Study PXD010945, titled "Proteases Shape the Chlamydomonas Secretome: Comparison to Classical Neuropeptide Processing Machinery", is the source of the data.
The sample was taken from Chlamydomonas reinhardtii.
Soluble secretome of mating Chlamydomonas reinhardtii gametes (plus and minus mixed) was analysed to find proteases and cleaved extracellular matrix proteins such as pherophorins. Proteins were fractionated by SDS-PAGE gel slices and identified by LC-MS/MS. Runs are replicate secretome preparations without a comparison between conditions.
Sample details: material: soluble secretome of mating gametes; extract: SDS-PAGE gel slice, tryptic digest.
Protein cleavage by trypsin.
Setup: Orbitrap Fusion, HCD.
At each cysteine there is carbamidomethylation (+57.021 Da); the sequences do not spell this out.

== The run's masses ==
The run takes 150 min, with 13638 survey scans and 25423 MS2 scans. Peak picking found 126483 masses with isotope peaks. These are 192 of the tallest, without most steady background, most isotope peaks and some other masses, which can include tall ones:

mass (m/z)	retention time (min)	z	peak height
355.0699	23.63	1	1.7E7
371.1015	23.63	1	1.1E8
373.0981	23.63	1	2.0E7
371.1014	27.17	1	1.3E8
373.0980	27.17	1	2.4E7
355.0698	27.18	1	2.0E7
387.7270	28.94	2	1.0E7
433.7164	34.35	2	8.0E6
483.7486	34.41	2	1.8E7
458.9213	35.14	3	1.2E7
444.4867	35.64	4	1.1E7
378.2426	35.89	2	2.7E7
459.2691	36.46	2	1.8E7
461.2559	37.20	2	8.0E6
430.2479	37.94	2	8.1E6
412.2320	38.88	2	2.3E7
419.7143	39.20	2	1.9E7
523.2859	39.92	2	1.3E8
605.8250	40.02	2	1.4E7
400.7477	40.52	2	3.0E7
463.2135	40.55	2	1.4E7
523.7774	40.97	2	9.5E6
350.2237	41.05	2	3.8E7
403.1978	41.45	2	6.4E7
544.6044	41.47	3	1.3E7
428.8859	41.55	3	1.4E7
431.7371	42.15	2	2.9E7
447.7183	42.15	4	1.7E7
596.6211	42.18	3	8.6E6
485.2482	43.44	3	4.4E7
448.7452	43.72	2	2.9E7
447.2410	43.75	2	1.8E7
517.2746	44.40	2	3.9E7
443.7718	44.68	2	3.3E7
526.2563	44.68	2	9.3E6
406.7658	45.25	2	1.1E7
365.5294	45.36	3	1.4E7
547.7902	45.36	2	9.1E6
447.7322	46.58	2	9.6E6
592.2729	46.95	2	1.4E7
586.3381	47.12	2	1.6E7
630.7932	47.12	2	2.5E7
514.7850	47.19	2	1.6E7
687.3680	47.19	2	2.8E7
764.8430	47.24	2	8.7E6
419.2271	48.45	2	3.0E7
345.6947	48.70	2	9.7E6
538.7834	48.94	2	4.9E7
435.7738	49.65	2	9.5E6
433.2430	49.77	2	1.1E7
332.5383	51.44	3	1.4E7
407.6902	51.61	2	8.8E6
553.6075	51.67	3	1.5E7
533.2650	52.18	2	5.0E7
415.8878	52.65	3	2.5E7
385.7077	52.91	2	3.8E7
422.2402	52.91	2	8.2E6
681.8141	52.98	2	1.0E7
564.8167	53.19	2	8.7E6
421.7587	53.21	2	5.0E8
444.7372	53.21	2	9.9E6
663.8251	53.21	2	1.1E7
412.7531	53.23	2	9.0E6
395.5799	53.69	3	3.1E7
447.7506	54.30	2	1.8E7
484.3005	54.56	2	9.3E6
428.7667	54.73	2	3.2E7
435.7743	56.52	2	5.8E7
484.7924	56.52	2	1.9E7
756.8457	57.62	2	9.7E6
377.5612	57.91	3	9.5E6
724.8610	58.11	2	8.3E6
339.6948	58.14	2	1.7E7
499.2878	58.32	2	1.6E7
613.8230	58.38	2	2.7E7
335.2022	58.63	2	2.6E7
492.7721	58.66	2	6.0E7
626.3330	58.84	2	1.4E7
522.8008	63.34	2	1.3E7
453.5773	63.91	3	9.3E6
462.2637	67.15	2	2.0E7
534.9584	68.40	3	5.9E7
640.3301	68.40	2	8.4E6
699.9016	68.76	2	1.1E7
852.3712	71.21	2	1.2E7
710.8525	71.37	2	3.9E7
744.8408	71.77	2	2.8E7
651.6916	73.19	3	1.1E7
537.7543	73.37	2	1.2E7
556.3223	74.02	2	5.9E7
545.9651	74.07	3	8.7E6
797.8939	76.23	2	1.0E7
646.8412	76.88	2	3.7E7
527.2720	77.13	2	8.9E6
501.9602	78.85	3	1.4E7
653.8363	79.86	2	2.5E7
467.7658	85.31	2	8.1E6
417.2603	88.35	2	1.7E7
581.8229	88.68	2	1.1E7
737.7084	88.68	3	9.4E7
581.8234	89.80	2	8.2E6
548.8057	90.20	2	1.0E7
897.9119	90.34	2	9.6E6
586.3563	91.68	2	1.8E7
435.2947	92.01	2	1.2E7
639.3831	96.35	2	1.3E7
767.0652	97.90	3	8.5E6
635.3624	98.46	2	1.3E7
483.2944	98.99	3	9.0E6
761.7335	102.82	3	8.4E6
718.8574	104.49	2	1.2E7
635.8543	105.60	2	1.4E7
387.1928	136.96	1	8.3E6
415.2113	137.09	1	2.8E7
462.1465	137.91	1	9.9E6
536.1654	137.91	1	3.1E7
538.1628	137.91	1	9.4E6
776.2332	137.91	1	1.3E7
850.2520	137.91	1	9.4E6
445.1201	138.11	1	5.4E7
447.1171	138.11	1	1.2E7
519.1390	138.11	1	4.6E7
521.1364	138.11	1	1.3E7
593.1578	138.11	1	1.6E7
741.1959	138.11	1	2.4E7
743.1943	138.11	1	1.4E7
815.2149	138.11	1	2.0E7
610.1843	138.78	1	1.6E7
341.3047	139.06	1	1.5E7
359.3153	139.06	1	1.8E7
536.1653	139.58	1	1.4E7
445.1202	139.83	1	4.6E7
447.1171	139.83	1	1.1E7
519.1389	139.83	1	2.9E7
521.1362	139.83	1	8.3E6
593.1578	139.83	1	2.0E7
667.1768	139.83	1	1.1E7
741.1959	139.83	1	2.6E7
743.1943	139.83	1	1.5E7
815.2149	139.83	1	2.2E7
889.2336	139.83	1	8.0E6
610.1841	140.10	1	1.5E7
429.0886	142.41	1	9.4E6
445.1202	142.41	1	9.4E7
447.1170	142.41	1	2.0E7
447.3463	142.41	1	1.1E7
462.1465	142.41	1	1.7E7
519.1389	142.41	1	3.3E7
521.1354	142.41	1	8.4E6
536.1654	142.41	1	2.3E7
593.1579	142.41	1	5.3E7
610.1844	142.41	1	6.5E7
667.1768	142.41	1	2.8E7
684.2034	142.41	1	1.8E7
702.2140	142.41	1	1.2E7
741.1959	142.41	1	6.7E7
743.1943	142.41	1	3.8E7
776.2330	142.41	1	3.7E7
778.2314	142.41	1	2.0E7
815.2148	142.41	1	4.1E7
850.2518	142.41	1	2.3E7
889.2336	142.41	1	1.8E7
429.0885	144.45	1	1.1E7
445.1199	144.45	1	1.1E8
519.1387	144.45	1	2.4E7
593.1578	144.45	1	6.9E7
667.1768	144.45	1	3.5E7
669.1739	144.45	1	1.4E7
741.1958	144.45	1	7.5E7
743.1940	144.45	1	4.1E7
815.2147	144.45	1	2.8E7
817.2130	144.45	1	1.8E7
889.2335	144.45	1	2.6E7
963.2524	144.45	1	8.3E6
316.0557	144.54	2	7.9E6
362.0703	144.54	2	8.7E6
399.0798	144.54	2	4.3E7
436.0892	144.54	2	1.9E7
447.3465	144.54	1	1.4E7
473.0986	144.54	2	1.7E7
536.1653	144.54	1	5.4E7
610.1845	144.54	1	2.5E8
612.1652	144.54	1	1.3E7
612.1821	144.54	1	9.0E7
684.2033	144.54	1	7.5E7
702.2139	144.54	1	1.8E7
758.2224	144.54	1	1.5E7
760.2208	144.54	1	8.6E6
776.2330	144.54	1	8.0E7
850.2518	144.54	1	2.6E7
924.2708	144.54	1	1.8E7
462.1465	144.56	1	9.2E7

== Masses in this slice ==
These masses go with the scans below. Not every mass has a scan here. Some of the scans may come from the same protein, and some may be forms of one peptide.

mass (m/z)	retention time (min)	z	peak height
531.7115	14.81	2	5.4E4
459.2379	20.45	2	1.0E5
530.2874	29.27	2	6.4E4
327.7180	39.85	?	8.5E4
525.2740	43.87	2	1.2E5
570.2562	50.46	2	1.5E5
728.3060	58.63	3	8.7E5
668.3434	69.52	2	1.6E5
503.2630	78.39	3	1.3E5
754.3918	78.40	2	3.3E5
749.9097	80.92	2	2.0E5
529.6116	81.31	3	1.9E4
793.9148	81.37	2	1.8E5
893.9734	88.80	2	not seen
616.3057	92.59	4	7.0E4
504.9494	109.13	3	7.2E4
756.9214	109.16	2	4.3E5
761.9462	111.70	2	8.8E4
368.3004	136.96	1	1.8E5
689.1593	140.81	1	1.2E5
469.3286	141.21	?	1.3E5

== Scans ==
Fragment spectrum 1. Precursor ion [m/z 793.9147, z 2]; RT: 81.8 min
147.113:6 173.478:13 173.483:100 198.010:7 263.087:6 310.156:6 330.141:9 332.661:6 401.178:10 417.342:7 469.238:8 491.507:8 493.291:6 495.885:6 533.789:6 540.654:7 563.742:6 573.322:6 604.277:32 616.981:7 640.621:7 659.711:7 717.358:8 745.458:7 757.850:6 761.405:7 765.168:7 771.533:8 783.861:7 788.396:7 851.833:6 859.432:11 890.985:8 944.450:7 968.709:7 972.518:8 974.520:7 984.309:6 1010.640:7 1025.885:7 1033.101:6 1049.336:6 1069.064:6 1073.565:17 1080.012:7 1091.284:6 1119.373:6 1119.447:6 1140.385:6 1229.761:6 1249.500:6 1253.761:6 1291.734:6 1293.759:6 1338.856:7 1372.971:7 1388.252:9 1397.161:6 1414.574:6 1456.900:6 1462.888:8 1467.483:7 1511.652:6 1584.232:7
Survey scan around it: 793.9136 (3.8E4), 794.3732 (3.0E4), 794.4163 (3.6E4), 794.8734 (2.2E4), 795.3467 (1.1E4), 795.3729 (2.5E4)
Rank 1: NSGAAITIAALPCAEK
Chance of being right: 99%
Fragment matches: y1 at 147.113, y5 at 604.277, y6 at 717.358, y7 at 788.396, y8 at 859.432, y9 at 972.518, y10 at 1073.565, b4 at 330.141, b5 at 401.178

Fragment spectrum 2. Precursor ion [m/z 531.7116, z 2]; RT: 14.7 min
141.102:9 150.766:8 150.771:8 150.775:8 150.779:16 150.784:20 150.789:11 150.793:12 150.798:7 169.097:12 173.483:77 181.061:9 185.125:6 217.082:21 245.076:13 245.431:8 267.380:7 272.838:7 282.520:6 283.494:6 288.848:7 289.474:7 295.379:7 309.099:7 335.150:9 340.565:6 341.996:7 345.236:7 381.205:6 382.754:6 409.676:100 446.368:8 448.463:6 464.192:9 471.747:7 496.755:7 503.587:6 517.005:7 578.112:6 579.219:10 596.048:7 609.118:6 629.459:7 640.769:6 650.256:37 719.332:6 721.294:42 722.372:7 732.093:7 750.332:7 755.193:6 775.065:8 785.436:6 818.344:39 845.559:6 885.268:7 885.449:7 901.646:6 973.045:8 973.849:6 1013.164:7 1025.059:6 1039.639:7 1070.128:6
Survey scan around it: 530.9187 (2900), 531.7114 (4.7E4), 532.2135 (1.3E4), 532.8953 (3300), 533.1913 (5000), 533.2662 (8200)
Rank 1: DEPAADECR
Chance of being right: 99%
Fragment matches: y2 at 335.150, y3 at 464.192, y4 at 579.219, y5 at 650.256, y6 at 721.294, y7 at 818.344, y7^2 at 409.676, b2 at 245.076, a2 at 217.082

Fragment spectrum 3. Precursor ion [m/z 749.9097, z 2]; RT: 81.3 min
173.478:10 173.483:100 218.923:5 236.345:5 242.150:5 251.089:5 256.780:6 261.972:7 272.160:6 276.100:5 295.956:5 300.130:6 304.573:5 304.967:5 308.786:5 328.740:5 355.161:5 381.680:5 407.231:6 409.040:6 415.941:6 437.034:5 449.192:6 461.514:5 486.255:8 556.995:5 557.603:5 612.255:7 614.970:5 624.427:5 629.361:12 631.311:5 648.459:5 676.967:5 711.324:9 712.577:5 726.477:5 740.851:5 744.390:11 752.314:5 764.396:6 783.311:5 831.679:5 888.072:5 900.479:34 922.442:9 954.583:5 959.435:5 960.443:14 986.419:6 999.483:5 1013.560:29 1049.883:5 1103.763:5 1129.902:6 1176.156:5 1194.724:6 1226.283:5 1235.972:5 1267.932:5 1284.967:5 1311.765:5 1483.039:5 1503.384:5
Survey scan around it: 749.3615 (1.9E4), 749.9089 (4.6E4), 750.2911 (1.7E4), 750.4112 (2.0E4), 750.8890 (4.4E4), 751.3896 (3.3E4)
Rank 1: VDTGILGVDPATAAAK
Chance of being right: 90%
Fragment matches: y7 at 629.361, y8 at 744.390, y10 at 900.479, y11 at 1013.560, b5 at 486.255, y3-NH3 at 272.160, b4-H2O at 355.161

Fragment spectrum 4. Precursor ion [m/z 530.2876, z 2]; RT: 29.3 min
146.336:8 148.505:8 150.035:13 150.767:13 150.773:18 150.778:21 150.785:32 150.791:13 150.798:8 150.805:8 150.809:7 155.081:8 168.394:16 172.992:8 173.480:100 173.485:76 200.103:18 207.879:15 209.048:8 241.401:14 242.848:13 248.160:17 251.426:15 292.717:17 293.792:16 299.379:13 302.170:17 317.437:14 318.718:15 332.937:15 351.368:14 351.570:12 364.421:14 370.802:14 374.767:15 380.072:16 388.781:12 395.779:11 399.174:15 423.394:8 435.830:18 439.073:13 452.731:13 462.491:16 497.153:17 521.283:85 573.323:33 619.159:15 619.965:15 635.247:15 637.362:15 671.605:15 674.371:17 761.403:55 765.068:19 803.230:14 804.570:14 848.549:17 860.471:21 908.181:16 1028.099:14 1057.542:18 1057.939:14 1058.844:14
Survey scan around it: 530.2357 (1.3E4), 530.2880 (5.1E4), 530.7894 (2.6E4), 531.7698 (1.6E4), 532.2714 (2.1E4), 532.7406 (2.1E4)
Rank 1: QAVSTPVETK
Chance of being right: 99%
Fragment matches: y2 at 248.160, y5 at 573.323, y6 at 674.371, y7 at 761.403, y8 at 860.471, b2 at 200.103, parent-H2O^2 at 521.283

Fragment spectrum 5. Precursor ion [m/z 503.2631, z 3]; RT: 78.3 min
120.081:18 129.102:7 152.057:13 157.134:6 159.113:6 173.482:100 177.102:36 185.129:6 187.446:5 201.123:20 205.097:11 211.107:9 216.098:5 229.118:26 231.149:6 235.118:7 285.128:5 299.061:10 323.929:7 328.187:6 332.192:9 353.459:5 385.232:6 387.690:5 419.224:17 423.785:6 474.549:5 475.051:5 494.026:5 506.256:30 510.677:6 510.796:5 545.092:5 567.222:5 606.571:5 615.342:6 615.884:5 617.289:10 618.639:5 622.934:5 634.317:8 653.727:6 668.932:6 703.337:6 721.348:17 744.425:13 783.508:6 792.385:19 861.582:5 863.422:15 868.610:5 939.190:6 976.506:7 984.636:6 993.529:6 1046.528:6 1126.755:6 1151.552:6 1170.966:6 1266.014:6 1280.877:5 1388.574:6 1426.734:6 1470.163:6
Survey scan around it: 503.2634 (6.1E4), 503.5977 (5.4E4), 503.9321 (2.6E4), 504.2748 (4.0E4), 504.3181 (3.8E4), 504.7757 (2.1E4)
Rank 1: GFVEVLAASQSSANK
Chance of being right: 99%
Fragment matches: y3 at 332.192, y4 at 419.224, y5 at 506.256, y6 at 634.317, y7 at 721.348, y8 at 792.385, y9 at 863.422, y10 at 976.506, b2 at 205.097, y1-H2O at 129.102, y6-NH3 at 617.289, y7-H2O at 703.337, y8-H2O^2 at 387.690, a2 at 177.102, internal VEV at 328.187, F immonium at 120.081

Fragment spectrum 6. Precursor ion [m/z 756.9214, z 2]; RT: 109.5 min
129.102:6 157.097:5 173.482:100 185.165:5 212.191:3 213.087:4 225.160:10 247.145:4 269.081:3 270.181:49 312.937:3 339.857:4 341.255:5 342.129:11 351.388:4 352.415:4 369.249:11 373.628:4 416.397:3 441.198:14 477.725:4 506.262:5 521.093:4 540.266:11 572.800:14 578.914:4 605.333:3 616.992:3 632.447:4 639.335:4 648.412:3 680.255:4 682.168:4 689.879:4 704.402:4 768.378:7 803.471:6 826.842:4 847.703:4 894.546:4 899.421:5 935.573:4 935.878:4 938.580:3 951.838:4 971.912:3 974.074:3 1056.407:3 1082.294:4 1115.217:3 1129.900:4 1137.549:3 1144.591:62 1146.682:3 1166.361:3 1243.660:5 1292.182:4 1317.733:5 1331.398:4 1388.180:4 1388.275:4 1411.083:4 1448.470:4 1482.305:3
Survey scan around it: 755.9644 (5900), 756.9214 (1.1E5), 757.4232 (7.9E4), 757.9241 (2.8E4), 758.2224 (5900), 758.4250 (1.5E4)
Rank 1: GVLVPDEVVVEMVK
Chance of being right: 99%
Fragment matches: y4 at 506.262, y5 at 605.333, y6 at 704.402, y7 at 803.471, y10 at 1144.591, y10^2 at 572.800, y11 at 1243.660, b2 at 157.097, b3 at 270.181, b4 at 369.249, a2 at 129.102, a4 at 341.255, internal PDE at 342.129, internal VPDE at 441.198, internal PDEVV at 540.266, internal PDEVVV at 639.335

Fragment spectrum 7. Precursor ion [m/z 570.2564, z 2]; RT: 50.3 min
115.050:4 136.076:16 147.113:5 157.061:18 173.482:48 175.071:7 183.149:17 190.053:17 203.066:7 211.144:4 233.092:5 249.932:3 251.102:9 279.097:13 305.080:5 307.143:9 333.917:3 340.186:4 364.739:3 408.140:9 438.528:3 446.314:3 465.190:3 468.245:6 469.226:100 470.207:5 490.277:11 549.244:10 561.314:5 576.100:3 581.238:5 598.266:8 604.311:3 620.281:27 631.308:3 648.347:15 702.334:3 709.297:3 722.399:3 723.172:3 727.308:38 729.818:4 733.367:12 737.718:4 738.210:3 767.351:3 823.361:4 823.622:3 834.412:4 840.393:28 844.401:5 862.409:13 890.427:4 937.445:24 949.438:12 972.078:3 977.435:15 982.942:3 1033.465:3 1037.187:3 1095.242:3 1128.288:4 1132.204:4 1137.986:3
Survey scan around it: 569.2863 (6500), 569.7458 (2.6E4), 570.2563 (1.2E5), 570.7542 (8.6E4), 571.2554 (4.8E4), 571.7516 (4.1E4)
Rank 1: SDPLEQYCK
Chance of being right: 99%
Fragment matches: y1 at 147.113, y2 at 307.143, y3 at 470.207, y4 at 598.266, y5 at 727.308, y6 at 840.393, y7 at 937.445, y7^2 at 469.226, b2 at 203.066, y4-NH3 at 581.238, y5-H2O at 709.297, y6-NH3 at 823.361, a2 at 175.071, internal PL-CO at 183.149, internal PL at 211.144, internal PLE at 340.186, internal PLEQ at 468.245, internal PLEQY at 631.308, Y immonium at 136.076
Likely interfering peptide: YDEIANEMR/2 at m/z 570.75, with b2 at 279.097, b3 at 408.140, y4 at 549.244, y5 at 620.281, y6 at 733.367, y7 at 862.409, y8 at 977.435

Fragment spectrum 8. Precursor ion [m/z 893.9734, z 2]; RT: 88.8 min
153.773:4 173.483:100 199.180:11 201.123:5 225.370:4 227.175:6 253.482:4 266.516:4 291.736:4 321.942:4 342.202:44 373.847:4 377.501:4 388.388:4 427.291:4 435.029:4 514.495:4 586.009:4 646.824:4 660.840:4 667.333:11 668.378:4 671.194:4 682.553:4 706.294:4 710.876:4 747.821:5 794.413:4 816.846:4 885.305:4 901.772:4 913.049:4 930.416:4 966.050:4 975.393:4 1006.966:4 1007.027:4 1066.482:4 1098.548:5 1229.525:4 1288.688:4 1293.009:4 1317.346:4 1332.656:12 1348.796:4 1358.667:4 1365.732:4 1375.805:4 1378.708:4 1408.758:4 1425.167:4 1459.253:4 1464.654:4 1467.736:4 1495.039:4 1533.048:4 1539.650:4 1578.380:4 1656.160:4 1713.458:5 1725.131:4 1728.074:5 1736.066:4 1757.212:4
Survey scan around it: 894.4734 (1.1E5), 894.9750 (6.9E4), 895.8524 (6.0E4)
Rank 1: LIDIPVSNCLNSNVTK
Chance of being right: 60%
Other contenders: other - 40%
Fragment matches: y12 at 1332.656, b2 at 227.175, b3 at 342.202, a2 at 199.180

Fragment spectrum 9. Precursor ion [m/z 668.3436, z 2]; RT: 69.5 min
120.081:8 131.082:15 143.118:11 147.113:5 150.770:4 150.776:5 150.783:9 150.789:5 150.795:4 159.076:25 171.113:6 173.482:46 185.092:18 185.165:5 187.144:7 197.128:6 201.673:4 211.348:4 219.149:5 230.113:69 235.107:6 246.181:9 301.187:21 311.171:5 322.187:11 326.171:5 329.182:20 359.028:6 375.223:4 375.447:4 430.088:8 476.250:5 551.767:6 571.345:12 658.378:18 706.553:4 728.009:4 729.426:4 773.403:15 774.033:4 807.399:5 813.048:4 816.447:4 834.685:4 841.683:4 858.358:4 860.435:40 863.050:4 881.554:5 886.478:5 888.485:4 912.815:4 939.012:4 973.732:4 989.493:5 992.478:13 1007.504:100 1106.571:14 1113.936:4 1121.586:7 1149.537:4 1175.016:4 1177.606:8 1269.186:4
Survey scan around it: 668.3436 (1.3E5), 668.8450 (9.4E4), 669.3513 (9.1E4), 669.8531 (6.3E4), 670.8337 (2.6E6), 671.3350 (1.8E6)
Rank 1: SAAVFSDSPVEVK
Chance of being right: 99%
Fragment matches: y1 at 147.113, y2 at 246.181, y3 at 375.223, y5 at 571.345, y6 at 658.378, y7 at 773.403, y8 at 860.435, y9 at 1007.504, y10 at 1106.571, y11 at 1177.606, b2 at 159.076, b3 at 230.113, b4 at 329.182, b5 at 476.250, y9-H2O at 989.493, b4-H2O at 311.171, a2 at 131.082, a4 at 301.187, internal AV-CO at 143.118, internal AV at 171.113, internal SP at 185.092, internal PV at 197.128, internal FS at 235.107, internal PVE at 326.171, F immonium at 120.081

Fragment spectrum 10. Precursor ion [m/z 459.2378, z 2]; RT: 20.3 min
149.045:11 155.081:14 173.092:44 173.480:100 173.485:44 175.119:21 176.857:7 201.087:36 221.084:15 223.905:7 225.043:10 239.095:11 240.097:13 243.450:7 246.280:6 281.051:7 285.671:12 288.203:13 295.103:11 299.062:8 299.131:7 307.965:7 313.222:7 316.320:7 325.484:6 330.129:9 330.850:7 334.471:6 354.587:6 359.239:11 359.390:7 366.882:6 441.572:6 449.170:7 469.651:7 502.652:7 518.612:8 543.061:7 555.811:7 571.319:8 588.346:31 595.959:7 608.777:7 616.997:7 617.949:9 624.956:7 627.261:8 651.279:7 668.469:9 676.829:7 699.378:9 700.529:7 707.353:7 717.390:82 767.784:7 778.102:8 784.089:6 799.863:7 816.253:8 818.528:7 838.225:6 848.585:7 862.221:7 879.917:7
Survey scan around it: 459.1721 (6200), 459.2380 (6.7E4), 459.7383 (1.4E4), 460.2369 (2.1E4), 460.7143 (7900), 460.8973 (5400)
Rank 1: AEEQTALR
Chance of being right: 70%
Other contenders: other - 30%
Fragment matches: y1 at 175.119, y2 at 288.203, y3 at 359.239, y5 at 588.346, y6 at 717.390, b2 at 201.087, b3 at 330.129, y5-NH3 at 571.319, y5-H2O^2 at 285.671, y6-H2O at 699.378, a2 at 173.092

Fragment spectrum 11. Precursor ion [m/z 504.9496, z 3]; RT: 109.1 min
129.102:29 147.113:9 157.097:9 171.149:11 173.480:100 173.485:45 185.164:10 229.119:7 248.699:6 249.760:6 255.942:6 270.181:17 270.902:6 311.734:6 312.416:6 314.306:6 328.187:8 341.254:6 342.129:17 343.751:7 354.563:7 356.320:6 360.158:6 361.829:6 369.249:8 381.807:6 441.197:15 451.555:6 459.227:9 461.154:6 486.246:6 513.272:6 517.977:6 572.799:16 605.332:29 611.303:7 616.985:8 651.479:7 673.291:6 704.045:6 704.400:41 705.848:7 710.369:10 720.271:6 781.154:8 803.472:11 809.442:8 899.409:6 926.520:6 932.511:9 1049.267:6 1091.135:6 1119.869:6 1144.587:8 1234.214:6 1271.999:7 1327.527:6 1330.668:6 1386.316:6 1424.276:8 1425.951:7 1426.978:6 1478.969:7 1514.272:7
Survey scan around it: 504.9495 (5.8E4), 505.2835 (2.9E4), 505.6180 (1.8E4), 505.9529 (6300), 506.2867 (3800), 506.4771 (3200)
The same neutral mass as scan 6, in a different charge state and at about the same time. The peaks in common include that scan's b2, b3, b4, y5, y6, y7, y10 and y10^2.
Rank 1: GVLVPDEVVVEMVK
Chance of being right: 99%
Fragment matches: y1 at 147.113, y5 at 605.332, y6 at 704.400, y7 at 803.472, y8 at 932.511, y10 at 1144.587, y10^2 at 572.799, b2 at 157.097, b3 at 270.181, b4 at 369.249, b7 at 710.369, b8 at 809.442, a2 at 129.102, a4 at 341.254, internal EVV at 328.187, internal PDE at 342.129, internal VEM at 360.158, internal VPDE at 441.197, internal VVEM at 459.227

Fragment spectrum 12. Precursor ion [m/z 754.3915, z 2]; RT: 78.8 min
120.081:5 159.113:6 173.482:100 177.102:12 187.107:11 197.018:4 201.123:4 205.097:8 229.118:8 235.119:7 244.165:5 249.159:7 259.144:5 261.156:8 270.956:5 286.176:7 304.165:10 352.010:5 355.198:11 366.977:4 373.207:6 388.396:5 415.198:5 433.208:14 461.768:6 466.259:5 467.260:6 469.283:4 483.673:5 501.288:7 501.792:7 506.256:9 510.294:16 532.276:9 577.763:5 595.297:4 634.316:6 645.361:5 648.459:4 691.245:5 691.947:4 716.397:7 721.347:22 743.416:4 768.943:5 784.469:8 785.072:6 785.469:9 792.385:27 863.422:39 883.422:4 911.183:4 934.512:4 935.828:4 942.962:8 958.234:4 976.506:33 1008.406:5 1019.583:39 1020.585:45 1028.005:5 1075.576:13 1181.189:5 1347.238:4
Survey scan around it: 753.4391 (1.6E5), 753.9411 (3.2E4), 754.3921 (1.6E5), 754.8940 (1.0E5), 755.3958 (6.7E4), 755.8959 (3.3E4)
The same neutral mass as scan 5, in a different charge state and at about the same time. Recurring here: that scan's b2, y5, y6, y7, y8, y9 and y10.
Rank 1: GFVEVLAASQSSANK
Chance of being right: 99%
Fragment matches: y2 at 261.156, y5 at 506.256, y6 at 634.316, y7 at 721.347, y8 at 792.385, y9 at 863.422, y10 at 976.506, y11 at 1075.576, b2 at 205.097, b3 at 304.165, b4 at 433.208, b5 at 532.276, b6 at 645.361, b7 at 716.397, b4-H2O at 415.198, a2 at 177.102, F immonium at 120.081

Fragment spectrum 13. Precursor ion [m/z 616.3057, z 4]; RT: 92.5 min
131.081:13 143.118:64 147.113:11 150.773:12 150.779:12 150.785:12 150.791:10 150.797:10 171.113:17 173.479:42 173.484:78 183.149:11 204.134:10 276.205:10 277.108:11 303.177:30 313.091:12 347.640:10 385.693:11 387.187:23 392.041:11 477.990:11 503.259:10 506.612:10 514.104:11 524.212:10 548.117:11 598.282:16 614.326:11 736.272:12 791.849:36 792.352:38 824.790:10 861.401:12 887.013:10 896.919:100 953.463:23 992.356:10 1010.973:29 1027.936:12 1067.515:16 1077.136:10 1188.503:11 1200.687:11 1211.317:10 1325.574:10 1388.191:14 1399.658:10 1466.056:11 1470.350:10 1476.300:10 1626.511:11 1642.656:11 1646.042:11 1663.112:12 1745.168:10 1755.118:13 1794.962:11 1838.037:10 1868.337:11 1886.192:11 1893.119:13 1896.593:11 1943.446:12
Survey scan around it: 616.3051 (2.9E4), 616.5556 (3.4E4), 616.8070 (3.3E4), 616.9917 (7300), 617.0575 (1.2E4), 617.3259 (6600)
Rank 1: not identified

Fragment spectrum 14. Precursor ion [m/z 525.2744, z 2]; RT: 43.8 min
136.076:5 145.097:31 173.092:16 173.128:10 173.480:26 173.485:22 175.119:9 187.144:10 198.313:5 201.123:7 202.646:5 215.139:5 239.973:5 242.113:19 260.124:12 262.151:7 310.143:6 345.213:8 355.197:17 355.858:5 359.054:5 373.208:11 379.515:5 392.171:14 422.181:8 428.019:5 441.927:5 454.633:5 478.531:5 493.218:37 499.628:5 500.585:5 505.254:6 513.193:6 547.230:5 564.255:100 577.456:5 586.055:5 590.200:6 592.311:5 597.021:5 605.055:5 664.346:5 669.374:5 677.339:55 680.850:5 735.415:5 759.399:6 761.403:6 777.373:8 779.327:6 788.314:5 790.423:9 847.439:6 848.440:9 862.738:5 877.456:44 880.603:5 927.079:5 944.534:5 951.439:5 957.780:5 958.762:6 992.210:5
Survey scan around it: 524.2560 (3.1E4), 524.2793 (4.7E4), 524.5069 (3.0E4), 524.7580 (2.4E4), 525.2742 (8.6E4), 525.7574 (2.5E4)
Rank 1: TASLIAASCR
Chance of being right: 99%
Fragment matches: y1 at 175.119, y3 at 422.181, y4 at 493.218, y5 at 564.255, y6 at 677.339, y7 at 790.423, y8 at 877.456, b2 at 173.092, b3 at 260.124, b4 at 373.208, y5-NH3 at 547.230, b3-H2O at 242.113, b4-H2O at 355.197, a2 at 145.097, a4 at 345.213, internal SL-CO at 173.128, internal SL at 201.123

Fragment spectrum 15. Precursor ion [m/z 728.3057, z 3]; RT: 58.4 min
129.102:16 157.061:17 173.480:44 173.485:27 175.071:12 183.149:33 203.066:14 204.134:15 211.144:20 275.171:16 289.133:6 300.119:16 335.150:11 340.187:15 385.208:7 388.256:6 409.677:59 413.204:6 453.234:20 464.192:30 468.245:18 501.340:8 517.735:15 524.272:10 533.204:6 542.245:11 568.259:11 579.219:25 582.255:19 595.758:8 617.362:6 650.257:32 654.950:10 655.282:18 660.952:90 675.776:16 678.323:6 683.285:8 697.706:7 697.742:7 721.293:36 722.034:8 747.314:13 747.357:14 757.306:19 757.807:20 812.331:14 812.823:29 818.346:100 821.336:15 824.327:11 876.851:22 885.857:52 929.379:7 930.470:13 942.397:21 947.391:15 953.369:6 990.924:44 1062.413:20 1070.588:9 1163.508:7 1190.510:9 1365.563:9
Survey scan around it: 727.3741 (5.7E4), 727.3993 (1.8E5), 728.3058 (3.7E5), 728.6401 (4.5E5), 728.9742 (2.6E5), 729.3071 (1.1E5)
Compared with scan 7, the neutral mass is about 1043.40 Da heavier. Shared peaks include that scan's b2. Moved by the same mass, divided by the ion's charge: scan 7's y1 to 1190.510 (y10 here), y7^2 to 990.924 (y16^2 here).
Rank 1: SDPLEQYCKDEPAADECR
Chance of being right: 99%
Fragment matches: y2 at 335.150, y3 at 464.192, y4 at 579.219, y5 at 650.257, y6 at 721.293, y7 at 818.346, y7^2 at 409.677, y8 at 947.391, y9 at 1062.413, y10 at 1190.510, y10^2 at 595.758, y11^2 at 675.776, y12^2 at 757.306, y13^2 at 821.336, y14^2 at 885.857, y15^2 at 942.397, y16^2 at 990.924, y16^3 at 660.952, b2 at 203.066, b3 at 300.119, b4 at 413.204, b5 at 542.245, b11 at 1365.563, b11^2 at 683.285, y8-H2O at 929.379, y13-H2O^2 at 812.331, y13-NH3^2 at 812.823, y14-H2O^2 at 876.851, a2 at 175.071, a4 at 385.208, internal PL-CO at 183.149, internal PL at 211.144, internal CK at 289.133, internal PLE at 340.187, internal PLEQ at 468.245, internal CKDE at 533.204, y12^2 iso1 at 757.807

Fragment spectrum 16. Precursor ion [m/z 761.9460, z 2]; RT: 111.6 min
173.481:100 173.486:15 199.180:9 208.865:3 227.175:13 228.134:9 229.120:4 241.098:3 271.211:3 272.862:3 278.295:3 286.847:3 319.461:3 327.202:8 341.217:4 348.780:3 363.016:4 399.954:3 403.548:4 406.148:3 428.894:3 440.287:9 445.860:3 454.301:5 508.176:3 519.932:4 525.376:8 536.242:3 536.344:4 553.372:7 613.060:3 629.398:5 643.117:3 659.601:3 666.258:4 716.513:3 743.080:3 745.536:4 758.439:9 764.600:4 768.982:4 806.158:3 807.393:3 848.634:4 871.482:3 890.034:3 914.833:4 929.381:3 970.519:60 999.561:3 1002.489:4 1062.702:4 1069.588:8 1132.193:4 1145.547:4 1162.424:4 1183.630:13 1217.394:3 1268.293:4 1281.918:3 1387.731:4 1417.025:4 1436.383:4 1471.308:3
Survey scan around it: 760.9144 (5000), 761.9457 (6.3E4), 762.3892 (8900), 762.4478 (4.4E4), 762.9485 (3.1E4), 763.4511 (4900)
Rank 1: LLINVPDELLVER
Chance of being right: 99%
Fragment matches: y5 at 629.398, y6 at 758.439, y8 at 970.519, y9 at 1069.588, y10 at 1183.630, b2 at 227.175, b4 at 454.301, b5 at 553.372, b5-NH3 at 536.344, a2 at 199.180, a5 at 525.376, internal INV at 327.202, internal LIN at 341.217, internal LINV at 440.287

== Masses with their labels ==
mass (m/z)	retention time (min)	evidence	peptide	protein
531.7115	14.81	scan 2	DEPAADECR	adenylate kinase (A8JDN2)
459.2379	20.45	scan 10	AEEQTALR (uncertain)	Uncharacterized protein (A8HRQ4), if the peptide is right
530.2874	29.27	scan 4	QAVSTPVETK	STA6
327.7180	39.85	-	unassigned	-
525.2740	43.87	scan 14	TASLIAASCR	Uncharacterized protein (A8HRQ4)
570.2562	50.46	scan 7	SDPLEQYCK	adenylate kinase (A8JDN2)
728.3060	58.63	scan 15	SDPLEQYCKDEPAADECR	adenylate kinase (A8JDN2)
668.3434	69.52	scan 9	SAAVFSDSPVEVK	Uncharacterized protein (A8HRQ4)
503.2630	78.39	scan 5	GFVEVLAASQSSANK	STA6
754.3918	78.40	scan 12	GFVEVLAASQSSANK	STA6
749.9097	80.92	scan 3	VDTGILGVDPATAAAK	STA6
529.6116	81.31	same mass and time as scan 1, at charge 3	NSGAAITIAALPCAEK	STA6
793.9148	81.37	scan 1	NSGAAITIAALPCAEK	STA6
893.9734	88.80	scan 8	LIDIPVSNCLNSNVTK (uncertain)	STA6, if the peptide is right
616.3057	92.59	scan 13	unassigned	-
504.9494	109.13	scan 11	GVLVPDEVVVEMVK	adenylate kinase (A8JDN2)
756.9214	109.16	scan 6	GVLVPDEVVVEMVK	adenylate kinase (A8JDN2)
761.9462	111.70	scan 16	LLINVPDELLVER	adenylate kinase (A8JDN2)
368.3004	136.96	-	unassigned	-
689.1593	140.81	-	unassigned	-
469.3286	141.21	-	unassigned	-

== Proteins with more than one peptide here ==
- Scans 1, 3, 4, 5 and 12: 4 peptides of Glucose-1-phosphate adenylyltransferase (STA6, Q9LLL6). These scans cover residues 47-56, 161-175, 225-240 and 273-288 of its 514 residues. Scan 8 may belong here too.
- Scans 2, 6, 7, 11, 15 and 16: 5 peptides of adenylate kinase (CHLRE_12g494850v5, A8JDN2). These scans cover residues 90-103, 142-154 and 243-260 of its 264 residues.
- Scans 9 and 14: 2 peptides of Uncharacterized protein (CHLRE_13g565650v5, A8HRQ4). These scans cover residues 246-268 of its 394 residues. Scan 10 may belong here too.